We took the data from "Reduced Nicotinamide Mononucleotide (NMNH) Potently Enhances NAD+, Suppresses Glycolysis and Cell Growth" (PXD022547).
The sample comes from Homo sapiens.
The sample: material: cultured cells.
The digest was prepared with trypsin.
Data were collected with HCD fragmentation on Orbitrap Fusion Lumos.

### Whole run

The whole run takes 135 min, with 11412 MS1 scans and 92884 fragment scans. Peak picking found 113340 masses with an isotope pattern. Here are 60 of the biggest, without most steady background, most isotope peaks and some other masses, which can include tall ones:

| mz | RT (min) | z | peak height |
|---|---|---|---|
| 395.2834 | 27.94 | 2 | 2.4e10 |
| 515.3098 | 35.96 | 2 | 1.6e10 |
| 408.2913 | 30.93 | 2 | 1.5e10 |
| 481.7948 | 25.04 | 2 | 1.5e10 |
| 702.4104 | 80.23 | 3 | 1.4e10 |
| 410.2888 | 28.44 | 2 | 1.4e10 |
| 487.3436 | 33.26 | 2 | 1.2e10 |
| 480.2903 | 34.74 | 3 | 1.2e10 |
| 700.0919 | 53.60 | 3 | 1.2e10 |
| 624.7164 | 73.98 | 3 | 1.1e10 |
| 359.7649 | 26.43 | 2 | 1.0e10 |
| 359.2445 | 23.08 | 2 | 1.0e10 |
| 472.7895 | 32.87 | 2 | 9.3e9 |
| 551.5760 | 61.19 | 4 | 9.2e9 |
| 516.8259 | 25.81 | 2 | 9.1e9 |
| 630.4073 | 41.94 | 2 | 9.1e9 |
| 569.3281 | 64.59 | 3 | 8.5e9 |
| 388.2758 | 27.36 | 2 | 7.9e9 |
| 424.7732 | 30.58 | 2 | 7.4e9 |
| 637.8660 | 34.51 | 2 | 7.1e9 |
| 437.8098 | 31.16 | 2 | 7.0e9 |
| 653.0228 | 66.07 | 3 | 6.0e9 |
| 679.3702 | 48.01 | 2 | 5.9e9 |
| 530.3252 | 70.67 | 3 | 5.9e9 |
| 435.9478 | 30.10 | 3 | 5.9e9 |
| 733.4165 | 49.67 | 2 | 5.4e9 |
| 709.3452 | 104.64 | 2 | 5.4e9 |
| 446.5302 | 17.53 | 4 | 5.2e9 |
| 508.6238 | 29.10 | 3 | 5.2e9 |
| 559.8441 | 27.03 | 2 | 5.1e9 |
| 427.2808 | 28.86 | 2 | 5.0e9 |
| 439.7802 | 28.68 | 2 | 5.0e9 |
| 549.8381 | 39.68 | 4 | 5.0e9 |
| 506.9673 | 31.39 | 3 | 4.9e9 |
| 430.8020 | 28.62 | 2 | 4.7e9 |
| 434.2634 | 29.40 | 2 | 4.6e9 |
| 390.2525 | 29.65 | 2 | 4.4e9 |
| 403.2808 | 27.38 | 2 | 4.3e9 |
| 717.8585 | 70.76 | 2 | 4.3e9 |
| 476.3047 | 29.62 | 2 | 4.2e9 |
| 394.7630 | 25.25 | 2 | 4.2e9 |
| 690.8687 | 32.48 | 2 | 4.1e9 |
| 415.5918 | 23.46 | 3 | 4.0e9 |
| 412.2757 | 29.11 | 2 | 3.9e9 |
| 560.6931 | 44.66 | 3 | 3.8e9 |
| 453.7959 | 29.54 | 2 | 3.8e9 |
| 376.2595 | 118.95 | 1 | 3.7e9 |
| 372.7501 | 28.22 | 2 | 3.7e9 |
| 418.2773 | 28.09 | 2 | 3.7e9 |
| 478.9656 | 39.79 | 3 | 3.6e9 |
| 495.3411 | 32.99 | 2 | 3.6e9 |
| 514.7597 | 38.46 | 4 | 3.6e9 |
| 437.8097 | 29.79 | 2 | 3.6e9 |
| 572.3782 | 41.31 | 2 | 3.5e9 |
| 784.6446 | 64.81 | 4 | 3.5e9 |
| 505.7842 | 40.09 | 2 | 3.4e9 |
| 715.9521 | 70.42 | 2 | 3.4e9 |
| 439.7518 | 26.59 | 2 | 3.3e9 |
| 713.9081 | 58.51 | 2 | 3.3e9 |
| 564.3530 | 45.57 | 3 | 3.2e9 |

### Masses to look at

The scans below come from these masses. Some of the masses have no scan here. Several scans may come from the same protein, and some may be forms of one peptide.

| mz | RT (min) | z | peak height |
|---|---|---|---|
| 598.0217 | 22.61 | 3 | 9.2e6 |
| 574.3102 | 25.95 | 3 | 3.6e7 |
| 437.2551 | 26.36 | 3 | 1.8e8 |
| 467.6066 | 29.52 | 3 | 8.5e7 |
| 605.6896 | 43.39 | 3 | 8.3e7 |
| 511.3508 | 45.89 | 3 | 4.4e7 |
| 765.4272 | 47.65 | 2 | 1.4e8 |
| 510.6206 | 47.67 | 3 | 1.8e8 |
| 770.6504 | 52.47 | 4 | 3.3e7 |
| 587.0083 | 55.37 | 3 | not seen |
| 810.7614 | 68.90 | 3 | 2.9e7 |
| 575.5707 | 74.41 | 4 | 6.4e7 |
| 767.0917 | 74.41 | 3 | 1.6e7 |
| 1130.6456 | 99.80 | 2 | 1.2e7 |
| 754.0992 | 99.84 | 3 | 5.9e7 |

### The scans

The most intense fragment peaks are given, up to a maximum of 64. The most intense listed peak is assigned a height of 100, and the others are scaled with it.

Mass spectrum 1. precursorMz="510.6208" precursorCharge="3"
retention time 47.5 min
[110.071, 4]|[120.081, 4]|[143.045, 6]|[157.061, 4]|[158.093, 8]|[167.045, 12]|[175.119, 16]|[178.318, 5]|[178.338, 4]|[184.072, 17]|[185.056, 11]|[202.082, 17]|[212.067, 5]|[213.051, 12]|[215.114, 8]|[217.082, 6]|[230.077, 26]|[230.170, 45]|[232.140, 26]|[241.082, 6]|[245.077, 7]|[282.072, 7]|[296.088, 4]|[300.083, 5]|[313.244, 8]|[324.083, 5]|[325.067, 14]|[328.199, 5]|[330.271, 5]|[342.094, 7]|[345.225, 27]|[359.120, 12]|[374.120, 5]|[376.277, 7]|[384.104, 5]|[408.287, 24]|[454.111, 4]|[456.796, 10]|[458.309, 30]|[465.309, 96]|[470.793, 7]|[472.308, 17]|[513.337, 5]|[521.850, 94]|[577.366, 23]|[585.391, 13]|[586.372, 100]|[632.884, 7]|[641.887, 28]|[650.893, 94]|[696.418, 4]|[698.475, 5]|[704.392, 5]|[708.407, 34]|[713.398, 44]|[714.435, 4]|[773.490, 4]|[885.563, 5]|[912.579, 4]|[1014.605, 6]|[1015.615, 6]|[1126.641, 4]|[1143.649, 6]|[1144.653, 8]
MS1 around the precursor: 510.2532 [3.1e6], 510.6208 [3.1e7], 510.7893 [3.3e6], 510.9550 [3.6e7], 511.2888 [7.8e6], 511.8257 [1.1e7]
Possible identities:
1. NDEELNK[TMT6plex]LLGR (secure, 99%)
Matched peaks: y8++ 586.372 | y6++ 465.309 | y9++ 650.893 | y7++ 521.850 | intact tag 230.170 | y10++ 708.407 | y4 458.309 | y9-H2O++ 641.887 | y3 345.225 | y2 232.140 | b2 230.077 | y5++ 408.287 | y8-H2O++ 577.366 | a2 202.082 | int NK[TMT6plex] 472.308 | y1 175.119 | int LNK[TMT6plex] 585.391 | b3 359.120 | b2-NH3 213.051 | y6-NH3++ 456.796 | y2-NH3 215.114 | y1-NH3 158.093 | b3-NH3 342.094 | int DE 245.077 | int DE-CO 217.082 | y7-NH3++ 513.337 | b2-H2O 212.067 | y3-NH3 328.199 | int DEE 374.120 | int LNK[TMT6plex]L 698.475 | y6-NH3 912.579 | int ELNK[TMT6plex] 714.435

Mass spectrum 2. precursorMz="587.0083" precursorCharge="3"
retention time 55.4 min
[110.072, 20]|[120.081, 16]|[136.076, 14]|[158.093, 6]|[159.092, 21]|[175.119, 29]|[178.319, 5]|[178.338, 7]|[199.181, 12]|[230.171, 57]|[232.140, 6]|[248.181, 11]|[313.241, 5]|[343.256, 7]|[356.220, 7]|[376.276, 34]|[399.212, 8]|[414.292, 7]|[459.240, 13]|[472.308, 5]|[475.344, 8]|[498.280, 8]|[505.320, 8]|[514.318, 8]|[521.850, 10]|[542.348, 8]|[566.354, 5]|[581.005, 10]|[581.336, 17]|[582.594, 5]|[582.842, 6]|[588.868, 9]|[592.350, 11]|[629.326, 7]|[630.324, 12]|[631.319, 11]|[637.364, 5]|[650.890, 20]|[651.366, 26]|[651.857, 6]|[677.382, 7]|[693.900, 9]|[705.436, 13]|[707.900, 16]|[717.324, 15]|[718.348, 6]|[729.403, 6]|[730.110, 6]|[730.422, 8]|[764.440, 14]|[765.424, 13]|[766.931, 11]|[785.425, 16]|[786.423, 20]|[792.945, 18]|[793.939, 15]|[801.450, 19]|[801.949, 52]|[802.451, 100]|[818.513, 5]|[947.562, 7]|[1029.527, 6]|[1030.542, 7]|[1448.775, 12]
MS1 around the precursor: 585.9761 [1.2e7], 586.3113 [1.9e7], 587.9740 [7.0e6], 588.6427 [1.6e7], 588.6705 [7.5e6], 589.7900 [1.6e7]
Compared with scan 1, the neutral mass is about 229.16 Da heavier. The peaks in common include scan 1's y1, y2, y7++ and y9++. Moved by the same mass: scan 1's b2 to 459.240.
Possible identities:
1. [TMT6plex]-NDEELNK[TMT6plex]LLGR (secure, 99%)
Matched peaks: intact tag 230.171 | y1 175.119 | b7++ 651.366 | y9++ 650.890 | b10++ 792.945 | precursor-NH3+++ 581.336 | b8++ 707.900 | b4 717.324 | b9++ 764.440 | b2 459.240 | y7++ 521.850 | precursor-H2O+++ 581.005 | y2 232.140 | y1-NH3 158.093

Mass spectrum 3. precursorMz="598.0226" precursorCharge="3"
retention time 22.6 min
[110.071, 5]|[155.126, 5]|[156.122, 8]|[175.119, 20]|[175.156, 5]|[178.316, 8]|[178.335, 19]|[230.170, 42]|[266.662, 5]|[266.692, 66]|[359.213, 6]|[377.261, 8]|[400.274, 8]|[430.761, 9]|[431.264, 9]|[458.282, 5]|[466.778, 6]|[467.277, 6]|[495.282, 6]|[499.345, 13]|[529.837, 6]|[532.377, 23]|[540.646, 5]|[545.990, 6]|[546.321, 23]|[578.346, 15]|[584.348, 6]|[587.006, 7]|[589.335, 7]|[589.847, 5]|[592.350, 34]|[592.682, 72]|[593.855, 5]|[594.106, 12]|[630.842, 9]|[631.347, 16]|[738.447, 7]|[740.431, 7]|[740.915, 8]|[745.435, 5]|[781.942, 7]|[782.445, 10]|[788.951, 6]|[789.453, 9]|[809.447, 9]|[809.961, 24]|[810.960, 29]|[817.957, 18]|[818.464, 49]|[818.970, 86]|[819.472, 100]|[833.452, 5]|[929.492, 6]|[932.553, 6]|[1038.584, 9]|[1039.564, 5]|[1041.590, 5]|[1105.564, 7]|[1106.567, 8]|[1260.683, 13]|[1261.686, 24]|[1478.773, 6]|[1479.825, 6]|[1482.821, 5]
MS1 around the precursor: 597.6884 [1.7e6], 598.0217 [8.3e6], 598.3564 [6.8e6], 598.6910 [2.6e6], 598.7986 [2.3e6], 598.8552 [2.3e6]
Possible identities:
1. [TMT6plex]-SK[TMT6plex]EEVNDK[TMT6plex]R (probable, 95%)
Matched peaks: precursor-NH3+++ isotope 592.682 | y2++ 266.692 | intact tag 230.170 | precursor-NH3+++ 592.350 | y2 532.377 | y1 175.119 | b7 1260.683 | b7++ 630.842 | y5++ isotope 431.264 | y5++ 430.761 | b4++ isotope 467.277 | y6++ 495.282 | b4++ 466.778 | b4 932.553

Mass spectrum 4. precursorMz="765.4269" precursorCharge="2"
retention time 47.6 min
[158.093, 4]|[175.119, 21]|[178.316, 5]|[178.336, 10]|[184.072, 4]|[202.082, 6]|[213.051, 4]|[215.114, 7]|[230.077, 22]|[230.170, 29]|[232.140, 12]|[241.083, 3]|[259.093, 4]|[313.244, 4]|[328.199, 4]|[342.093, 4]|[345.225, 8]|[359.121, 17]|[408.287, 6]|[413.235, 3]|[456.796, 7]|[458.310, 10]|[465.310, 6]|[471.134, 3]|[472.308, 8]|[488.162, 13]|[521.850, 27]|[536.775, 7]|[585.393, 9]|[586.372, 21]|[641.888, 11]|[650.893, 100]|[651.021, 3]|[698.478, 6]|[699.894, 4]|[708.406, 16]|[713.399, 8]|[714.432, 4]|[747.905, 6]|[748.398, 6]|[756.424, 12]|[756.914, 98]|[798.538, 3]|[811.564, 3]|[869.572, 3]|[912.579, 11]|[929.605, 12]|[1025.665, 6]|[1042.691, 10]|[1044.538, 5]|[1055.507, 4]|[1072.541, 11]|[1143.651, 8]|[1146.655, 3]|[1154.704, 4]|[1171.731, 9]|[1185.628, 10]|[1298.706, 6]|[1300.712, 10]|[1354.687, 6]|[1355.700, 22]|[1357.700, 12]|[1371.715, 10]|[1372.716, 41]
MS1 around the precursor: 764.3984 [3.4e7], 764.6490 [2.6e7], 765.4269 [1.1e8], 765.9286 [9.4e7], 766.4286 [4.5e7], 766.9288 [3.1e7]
The same neutral mass as scan 1, in a different charge state and at about the same time. Recurring here: that scan's y3, y4, y5++, y6++, y7++, y8++, y9++ and y10++.
Possible identities:
1. NDEELNK[TMT6plex]LLGR (secure, 99%)
Matched peaks: y9++ 650.893 | precursor-NH3++ 756.914 | intact tag 230.170 | y7++ 521.850 | b2 230.077 | y1 175.119 | y8++ 586.372 | b3 359.121 | y10++ 708.406 | b4 488.162 | y6 929.605 | precursor-H2O++ 756.424 | y2 232.140 | y9-H2O++ 641.888 | y6-NH3 912.579 | b7 1072.541 | y7 1042.691 | b8 1185.628 | y4 458.310 | int LNK[TMT6plex] 585.393 | y8 1171.731 | int NK[TMT6plex] 472.308 | y3 345.225 | y6-NH3++ 456.796 | b7++ 536.775 | y2-NH3 215.114 | a2 202.082 | y7-NH3 1025.665 | b9 1298.706 | y5++ 408.287 | y6++ 465.310 | int LNK[TMT6plex]L 698.478 | y8-NH3 1154.704 | y3-NH3 328.199 | b3-NH3 342.093 | b2-NH3 213.051 | y10-NH3++ 699.894 | y1-NH3 158.093 | int EE 259.093 | b7-NH3 1055.507 | int ELNK[TMT6plex] 714.432 | int EE-H2O 241.083 | b4-NH3 471.134 | y5-NH3 798.538

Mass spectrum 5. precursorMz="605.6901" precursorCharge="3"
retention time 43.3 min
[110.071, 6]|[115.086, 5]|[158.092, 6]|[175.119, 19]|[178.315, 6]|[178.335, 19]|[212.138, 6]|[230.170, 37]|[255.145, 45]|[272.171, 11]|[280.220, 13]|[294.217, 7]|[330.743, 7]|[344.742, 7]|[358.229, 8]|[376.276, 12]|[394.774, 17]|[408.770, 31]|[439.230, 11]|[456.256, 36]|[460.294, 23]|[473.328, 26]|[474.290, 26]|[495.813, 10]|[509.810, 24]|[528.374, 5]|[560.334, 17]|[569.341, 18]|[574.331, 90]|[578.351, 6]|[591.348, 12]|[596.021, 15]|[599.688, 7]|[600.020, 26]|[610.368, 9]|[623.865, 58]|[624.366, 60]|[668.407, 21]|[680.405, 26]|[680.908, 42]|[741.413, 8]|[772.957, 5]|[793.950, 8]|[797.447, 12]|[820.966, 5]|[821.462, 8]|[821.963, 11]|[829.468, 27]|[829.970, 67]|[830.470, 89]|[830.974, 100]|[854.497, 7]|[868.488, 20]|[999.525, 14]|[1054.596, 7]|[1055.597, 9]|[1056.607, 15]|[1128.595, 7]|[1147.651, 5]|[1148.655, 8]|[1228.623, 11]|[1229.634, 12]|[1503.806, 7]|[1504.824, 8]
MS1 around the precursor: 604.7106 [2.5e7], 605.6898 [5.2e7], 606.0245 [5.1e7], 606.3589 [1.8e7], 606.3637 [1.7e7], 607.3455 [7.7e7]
Possible identities:
1. [TMT6plex]-K[TMT6plex]TQMAEVLPSPR (secure, 99%)
Matched peaks: b6++ 574.331 | b7++ isotope 624.366 | b7++ 623.865 | y2-NH3 255.145 | b8++ isotope 680.908 | intact tag 230.170 | y4 456.256 | b3++ 408.770 | b8++ 680.405 | precursor-NH3+++ 600.020 | b4++ 474.290 | b5++ 509.810 | y6 668.407 | y8 868.488 | y1 175.119 | y5 569.341 | y9 999.525 | y11 isotope 1229.634 | y7 797.447 | y4-NH3 439.230 | y11 1228.623 | y2 272.171 | b1++ 294.217 | precursor-H2O+++ 599.688 | b2++ 344.742 | y1-NH3 158.092 | b6 1147.651

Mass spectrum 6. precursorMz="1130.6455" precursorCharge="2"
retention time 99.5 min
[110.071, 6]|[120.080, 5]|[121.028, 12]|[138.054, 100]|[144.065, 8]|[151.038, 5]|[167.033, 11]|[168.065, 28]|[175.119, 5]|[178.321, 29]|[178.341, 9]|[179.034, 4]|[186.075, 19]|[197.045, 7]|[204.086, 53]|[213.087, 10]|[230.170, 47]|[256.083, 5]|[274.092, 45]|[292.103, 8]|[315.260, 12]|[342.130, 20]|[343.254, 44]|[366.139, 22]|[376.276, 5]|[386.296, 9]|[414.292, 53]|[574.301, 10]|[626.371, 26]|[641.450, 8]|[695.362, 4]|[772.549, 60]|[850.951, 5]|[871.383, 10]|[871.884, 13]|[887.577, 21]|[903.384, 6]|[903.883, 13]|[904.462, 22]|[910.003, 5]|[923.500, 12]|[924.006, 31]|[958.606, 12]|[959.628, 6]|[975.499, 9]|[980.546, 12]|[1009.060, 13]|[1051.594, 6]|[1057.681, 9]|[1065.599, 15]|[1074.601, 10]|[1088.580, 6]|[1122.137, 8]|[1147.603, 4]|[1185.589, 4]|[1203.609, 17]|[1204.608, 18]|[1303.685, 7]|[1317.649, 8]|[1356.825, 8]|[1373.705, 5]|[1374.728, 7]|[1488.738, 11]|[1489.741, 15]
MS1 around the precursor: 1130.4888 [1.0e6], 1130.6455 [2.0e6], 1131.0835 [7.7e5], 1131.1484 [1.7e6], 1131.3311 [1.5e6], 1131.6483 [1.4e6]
Possible identities:
1. [TMT6plex]-LAPDYDALDVAN[Deamidated]K[TMT6plex]IGII (secure, 99%)
Matched peaks: y5 772.549 | b2 414.292 | intact tag 230.170 | b1 343.254 | y15++ 924.006 | b4 626.371 | b6 904.462 | y6 887.577 | b9 isotope 1204.608 | b9 1203.609 | b12 isotope 1489.741 | y7 958.606 | a1 315.260 | b13++ 923.500 | b12 1488.738 | a2 386.296 | b7 975.499 | y8 1057.681 | y11 1356.825 | precursor-NH3++ 1122.137 | int K[TMT6plex]IGI 641.450 | b8 1088.580 | b11 1373.705 | b9-H2O 1185.589

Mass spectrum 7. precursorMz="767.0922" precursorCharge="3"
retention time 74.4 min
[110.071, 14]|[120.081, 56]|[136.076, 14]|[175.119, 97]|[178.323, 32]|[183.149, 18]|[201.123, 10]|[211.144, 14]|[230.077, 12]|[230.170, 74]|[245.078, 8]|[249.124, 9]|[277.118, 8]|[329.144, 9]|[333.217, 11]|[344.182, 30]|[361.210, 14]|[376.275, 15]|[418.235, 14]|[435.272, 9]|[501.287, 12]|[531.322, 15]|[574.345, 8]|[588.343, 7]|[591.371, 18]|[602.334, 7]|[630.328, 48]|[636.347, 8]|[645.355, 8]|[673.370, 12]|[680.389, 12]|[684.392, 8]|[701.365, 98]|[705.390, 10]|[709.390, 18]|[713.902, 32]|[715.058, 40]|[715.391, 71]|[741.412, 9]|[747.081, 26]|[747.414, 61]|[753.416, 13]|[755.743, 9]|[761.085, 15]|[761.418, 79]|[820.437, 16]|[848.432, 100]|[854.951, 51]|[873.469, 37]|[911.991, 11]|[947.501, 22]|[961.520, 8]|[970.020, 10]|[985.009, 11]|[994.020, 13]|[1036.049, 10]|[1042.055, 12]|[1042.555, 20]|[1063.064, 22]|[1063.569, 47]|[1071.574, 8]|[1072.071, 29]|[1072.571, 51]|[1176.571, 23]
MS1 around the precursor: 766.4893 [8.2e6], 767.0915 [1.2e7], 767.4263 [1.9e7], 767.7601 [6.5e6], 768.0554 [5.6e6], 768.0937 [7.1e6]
Possible identities:
1. [TMT6plex]-MGIGGLDK[TMT6plex]EFSDIFRR (secure, 99%)
Matched peaks: y1 175.119 | precursor-NH3+++ 761.418 | intact tag 230.170 | imm F 120.081 | b12++ 854.951 | b15++ isotope 1063.569 | b7 873.469 | y9++ 713.902 | b15++ 1063.064 | y4 591.371 | precursor-H2O+++ 761.085 | b3 531.322 | b1 361.210 | b2 418.235 | b9++ 680.389 | b14++ 985.009 | a1 333.217 | y9-NH3++ 705.390 | y15++ 970.020 | y15-NH3++ 961.520 | y4-NH3 574.345 | b5 645.355 | b4 588.343 | int DK[TMT6plex]E 602.334

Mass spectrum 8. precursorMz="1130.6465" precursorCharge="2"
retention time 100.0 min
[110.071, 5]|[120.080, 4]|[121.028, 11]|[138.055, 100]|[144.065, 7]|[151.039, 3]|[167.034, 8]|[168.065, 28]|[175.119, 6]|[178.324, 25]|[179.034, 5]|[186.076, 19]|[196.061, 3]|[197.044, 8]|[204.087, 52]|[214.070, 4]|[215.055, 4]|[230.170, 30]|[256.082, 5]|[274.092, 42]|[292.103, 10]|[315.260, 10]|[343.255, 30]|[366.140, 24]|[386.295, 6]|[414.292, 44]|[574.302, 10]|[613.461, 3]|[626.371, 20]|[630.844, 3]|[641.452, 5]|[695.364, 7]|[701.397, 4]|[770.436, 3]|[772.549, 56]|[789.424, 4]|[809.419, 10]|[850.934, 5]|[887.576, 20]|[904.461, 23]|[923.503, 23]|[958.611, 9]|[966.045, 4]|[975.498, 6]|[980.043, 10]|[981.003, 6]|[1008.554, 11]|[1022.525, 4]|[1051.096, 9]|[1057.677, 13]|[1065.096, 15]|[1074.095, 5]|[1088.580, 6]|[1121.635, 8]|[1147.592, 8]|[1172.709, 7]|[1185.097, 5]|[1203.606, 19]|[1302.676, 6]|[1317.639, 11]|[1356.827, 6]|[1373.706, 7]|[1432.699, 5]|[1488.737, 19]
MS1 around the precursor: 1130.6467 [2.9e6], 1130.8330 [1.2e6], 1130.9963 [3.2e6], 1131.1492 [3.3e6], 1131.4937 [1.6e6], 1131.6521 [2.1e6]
The same precursor as scan 6. Shared peaks include that scan's b11, b12, b13++, y5, y6, y7, y8 and y11.
Possible identities:
1. [TMT6plex]-LAPDYDALDVAN[Deamidated]K[TMT6plex]IGII (secure, 99%)
Matched peaks: y5 772.549 | b2 414.292 | intact tag 230.170 | b1 343.255 | b13++ 923.503 | b6 904.461 | y6 887.576 | b4 626.371 | b12 1488.737 | b9 1203.606 | b16++ 1065.096 | y8 1057.677 | b15++ 1008.554 | a1 315.260 | b14++ 980.043 | y7 958.611 | precursor-H2O++ 1121.635 | b11 1373.706 | y9 1172.709 | a2 386.295 | y11 1356.827 | b10 1302.676 | b7 975.498 | b8 1088.580 | int K[TMT6plex]IGI 641.452

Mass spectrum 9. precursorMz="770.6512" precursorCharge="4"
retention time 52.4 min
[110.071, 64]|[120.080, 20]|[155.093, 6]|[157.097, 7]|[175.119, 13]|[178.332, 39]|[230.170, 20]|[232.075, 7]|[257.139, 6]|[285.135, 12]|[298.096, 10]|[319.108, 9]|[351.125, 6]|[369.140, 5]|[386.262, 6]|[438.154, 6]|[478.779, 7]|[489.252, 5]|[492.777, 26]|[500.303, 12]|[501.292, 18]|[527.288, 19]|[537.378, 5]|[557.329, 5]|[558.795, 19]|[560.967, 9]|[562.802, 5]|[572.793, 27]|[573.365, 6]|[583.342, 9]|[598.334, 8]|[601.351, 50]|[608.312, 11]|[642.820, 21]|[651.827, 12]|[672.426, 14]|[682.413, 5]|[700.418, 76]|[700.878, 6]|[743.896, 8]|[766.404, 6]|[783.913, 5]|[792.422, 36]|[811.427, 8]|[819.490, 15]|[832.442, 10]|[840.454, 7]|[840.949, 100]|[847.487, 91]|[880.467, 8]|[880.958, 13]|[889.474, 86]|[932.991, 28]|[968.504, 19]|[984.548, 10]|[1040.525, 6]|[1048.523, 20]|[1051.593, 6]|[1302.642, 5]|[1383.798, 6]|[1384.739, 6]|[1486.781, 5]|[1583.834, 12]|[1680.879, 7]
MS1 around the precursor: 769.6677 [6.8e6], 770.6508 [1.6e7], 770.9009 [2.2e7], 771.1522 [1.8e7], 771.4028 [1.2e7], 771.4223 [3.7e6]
Possible identities:
1. [TMT6plex]-GVNTVFHC[Carbamidomethyl]ASPPPSSNNK[TMT6plex]ELFYR (secure, 99%)
Matched peaks: y12++ 840.949 | b6 847.487 | y13++ 889.474 | b5 700.418 | imm H 110.071 | b4 601.351 | y11++ 792.422 | y14++ 932.991 | b8++ 572.793 | b7++ 492.777 | b10-H2O++ 642.820 | y16++ 1048.523 | imm F 120.080 | intact tag 230.170 | y15++ 968.504 | a6 819.490 | a5 672.426 | y13-NH3++ 880.958 | y1 175.119 | int FH 285.135 | b10++ 651.827 | b3 500.303 | y11 1583.834 | b9++ 608.312 | int HC[Carbamidomethyl] 298.096 | y12-NH3++ 832.442 | b7 984.548 | y12+++ 560.967 | int C[Carbamidomethyl]AS 319.108 | b4-H2O 583.342 | y4 598.334 | y10++ 743.896 | y13-H2O++ 880.467 | y12 1680.879 | int C[Carbamidomethyl]A 232.075 | b2 386.262 | int FH-CO 257.139 | b5-H2O 682.413 | y11-NH3++ 783.913 | y10 1486.781 | b10 1302.642

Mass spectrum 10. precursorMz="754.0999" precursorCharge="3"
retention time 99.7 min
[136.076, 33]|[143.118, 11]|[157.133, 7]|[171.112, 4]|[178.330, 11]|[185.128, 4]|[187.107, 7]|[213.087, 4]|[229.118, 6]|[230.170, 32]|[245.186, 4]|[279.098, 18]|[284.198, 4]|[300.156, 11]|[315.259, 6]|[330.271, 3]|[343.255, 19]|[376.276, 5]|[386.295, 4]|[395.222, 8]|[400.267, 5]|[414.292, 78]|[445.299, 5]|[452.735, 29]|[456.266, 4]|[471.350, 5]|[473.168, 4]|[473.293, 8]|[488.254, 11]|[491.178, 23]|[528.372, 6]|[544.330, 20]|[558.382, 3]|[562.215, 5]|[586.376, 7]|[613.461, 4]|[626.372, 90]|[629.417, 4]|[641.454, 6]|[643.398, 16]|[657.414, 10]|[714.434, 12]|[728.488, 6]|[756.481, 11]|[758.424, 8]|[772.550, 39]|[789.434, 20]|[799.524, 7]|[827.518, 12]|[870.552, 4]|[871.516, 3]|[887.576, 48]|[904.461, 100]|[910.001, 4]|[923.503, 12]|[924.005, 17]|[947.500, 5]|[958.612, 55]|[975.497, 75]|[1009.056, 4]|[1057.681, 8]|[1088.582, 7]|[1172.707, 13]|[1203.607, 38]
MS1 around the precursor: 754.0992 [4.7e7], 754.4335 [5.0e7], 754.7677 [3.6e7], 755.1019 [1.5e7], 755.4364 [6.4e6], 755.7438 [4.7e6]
The same neutral mass as scan 8, at another charge and at about the same time. Shared peaks include scan 8's b8, b9, b13++, y5, y6, y7, y8 and y9.
Possible identities:
1. [TMT6plex]-LAPDYDALDVAN[Deamidated]K[TMT6plex]IGII (secure, 99%)
Matched peaks: b6 904.461 | b4 626.372 | b2 414.292 | b7 975.497 | y7 958.612 | y6 887.576 | y5 772.550 | b9 1203.607 | imm Y 136.076 | intact tag 230.170 | int PDYD 491.178 | int AN[Deamidated]K[TMT6plex] 544.330 | b5 789.434 | b1 343.255 | int DY 279.098 | y15++ 924.005 | y10++ 643.398 | y9 1172.707 | b13++ 923.503 | int DAL 300.156 | int VA-CO 143.118 | int AN[Deamidated]K[TMT6plex]I 657.414 | y8 1057.681 | int N[Deamidated]K[TMT6plex] 473.293 | int N[Deamidated]K[TMT6plex]I 586.376 | int AL-CO 157.133 | b8 1088.582 | int LD 229.118 | int K[TMT6plex]IG 528.372 | a1 315.259 | int K[TMT6plex]IGI 641.454 | int PDYDA 562.215 | a7 947.500 | int N[Deamidated]K[TMT6plex]-CO 445.299 | int K[TMT6plex]I 471.350 | int PD 213.087 | a2 386.295 | y2 245.186 | int AL 185.128 | int VA 171.112 | y6-NH3 870.552 | y3-H2O 284.198

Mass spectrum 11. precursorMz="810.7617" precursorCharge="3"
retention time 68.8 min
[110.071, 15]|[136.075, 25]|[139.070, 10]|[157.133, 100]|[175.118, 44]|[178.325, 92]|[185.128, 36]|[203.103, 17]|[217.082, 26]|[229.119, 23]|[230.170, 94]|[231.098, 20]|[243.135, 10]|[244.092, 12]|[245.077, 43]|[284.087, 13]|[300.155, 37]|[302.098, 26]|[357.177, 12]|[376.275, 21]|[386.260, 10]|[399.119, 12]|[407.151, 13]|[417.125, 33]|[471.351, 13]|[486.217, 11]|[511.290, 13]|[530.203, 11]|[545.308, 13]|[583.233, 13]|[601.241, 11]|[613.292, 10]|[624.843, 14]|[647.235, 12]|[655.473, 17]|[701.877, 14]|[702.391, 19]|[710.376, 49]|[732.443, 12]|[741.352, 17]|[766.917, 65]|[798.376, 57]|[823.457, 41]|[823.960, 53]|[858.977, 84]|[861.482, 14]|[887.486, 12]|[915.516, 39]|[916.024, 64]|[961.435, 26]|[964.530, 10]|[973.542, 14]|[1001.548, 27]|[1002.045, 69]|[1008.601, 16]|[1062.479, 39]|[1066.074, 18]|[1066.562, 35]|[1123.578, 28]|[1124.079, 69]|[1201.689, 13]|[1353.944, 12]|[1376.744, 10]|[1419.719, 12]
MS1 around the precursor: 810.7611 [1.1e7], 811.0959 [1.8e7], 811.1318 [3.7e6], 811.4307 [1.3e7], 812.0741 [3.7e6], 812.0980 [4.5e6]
Possible identities:
1. ALDEGDIALLK[TMT6plex]TYGQSTYSR (secure, 99%)
Matched peaks: a2 157.133 | intact tag 230.170 | y13++ 858.977 | y18++ isotope 1124.079 | y11++ 766.917 | y14++ isotope 916.024 | y7 798.376 | y12++ isotope 823.960 | y10++ 710.376 | y1 175.118 | int DE 245.077 | y12++ 823.457 | y14++ 915.516 | y9 1062.479 | b3 300.155 | b2 185.128 | int DEGD 417.125 | y18++ 1123.578 | y16++ 1001.548 | int DEG 302.098 | int DE-CO 217.082 | y8 961.435 | imm Y 136.075 | int LD 229.119 | y17++ 1066.074 | int ALLK[TMT6plex] 655.473 | y6 741.352 | int DEG-H2O 284.087 | int LK[TMT6plex] 471.351 | b6-H2O 583.233 | int GDIA 357.177 | b6 601.241 | b5 486.217 | y5 613.292

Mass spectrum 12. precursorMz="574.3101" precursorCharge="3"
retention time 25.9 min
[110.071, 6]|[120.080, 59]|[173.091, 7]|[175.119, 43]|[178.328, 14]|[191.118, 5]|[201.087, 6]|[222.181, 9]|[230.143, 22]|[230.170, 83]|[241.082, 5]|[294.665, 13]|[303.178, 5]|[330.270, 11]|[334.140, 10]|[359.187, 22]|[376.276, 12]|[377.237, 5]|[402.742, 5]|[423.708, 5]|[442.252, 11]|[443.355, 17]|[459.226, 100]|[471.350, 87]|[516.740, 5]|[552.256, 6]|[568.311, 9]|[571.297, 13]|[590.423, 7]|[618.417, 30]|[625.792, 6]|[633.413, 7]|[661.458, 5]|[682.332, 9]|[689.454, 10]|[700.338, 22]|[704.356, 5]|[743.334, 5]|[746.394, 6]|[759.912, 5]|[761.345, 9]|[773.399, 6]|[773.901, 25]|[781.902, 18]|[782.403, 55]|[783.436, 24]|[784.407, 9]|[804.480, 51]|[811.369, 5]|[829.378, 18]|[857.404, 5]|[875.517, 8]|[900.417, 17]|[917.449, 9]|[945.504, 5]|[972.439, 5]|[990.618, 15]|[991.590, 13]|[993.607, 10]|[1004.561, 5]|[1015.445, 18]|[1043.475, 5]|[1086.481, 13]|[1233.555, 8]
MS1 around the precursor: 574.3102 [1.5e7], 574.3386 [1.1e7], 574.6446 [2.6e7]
Possible identities:
1. [TMT6plex]-KLFADAEEEQRR (probable, 95%)
2. K[TMT6plex]LFADAEEEQRR (outside chance, 5%)
The fragments leave the site open.
Matched peaks (best match): y7++ 459.226 | b2 471.350 | intact tag 230.170 | imm F 120.080 | b5 804.480 | y1 175.119 | b3 618.417 | b11++ 773.901 | y3++ 230.143 | y5++ 359.187 | y5-NH3 700.338 | y8-NH3 1015.445 | y6-NH3 829.378 | a2 443.355 | y7-NH3 900.417 | y4++ 294.665 | y4-NH3 571.297 | y9-NH3 1086.481 | a1 330.270 | y3-NH3 442.252 | b4 689.454 | int FAD 334.140 | y7 917.449 | precursor-H2O+++ 568.311 | y11++ 682.332 | y10-NH3 1233.555 | b6 875.517 | a3 590.423 | int AE-CO 173.091 | y10++ 625.792 | int AE 201.087 | y9++ 552.256 | b5++ 402.742 | b7 1004.561 | y6++ 423.708 | a4 661.458 | y8++ 516.740

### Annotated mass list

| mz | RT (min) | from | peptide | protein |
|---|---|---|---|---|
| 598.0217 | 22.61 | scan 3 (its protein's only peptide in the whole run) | [TMT6plex]-SK[TMT6plex]EEVNDK[TMT6plex]R | BMI1 (rests on one peptide) |
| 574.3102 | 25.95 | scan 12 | [TMT6plex]-KLFADAEEEQRR (site uncertain) | NSF |
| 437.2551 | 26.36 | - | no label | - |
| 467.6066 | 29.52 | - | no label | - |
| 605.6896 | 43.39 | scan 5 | [TMT6plex]-K[TMT6plex]TQMAEVLPSPR | TOP2A |
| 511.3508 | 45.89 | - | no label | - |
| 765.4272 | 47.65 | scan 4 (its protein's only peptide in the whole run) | NDEELNK[TMT6plex]LLGR | H2AC4 (or a close relative) (rests on one peptide) |
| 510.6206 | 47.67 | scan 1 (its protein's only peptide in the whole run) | NDEELNK[TMT6plex]LLGR | H2AC4 (or a close relative) (rests on one peptide) |
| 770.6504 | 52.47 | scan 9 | [TMT6plex]-GVNTVFHC[Carbamidomethyl]ASPPPSSNNK[TMT6plex]ELFYR | NSDHL |
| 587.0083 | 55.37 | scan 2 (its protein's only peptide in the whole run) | [TMT6plex]-NDEELNK[TMT6plex]LLGR | H2AC4 (or a close relative) (rests on one peptide) |
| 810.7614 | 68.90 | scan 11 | ALDEGDIALLK[TMT6plex]TYGQSTYSR | PSMC2 |
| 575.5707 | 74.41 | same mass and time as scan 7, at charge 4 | [TMT6plex]-MGIGGLDK[TMT6plex]EFSDIFRR | NSF |
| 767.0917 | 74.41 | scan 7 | [TMT6plex]-MGIGGLDK[TMT6plex]EFSDIFRR | NSF |
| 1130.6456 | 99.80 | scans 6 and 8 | [TMT6plex]-LAPDYDALDVAN[Deamidated]K[TMT6plex]IGII | RPL23A |
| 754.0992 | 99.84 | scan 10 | [TMT6plex]-LAPDYDALDVAN[Deamidated]K[TMT6plex]IGII | RPL23A |

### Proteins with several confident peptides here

- Scans 7 and 12: 2 peptides of Vesicle-fusing ATPase (NSF, P46459). These scans cover residues 218-233 and 304-315 of its 744 residues.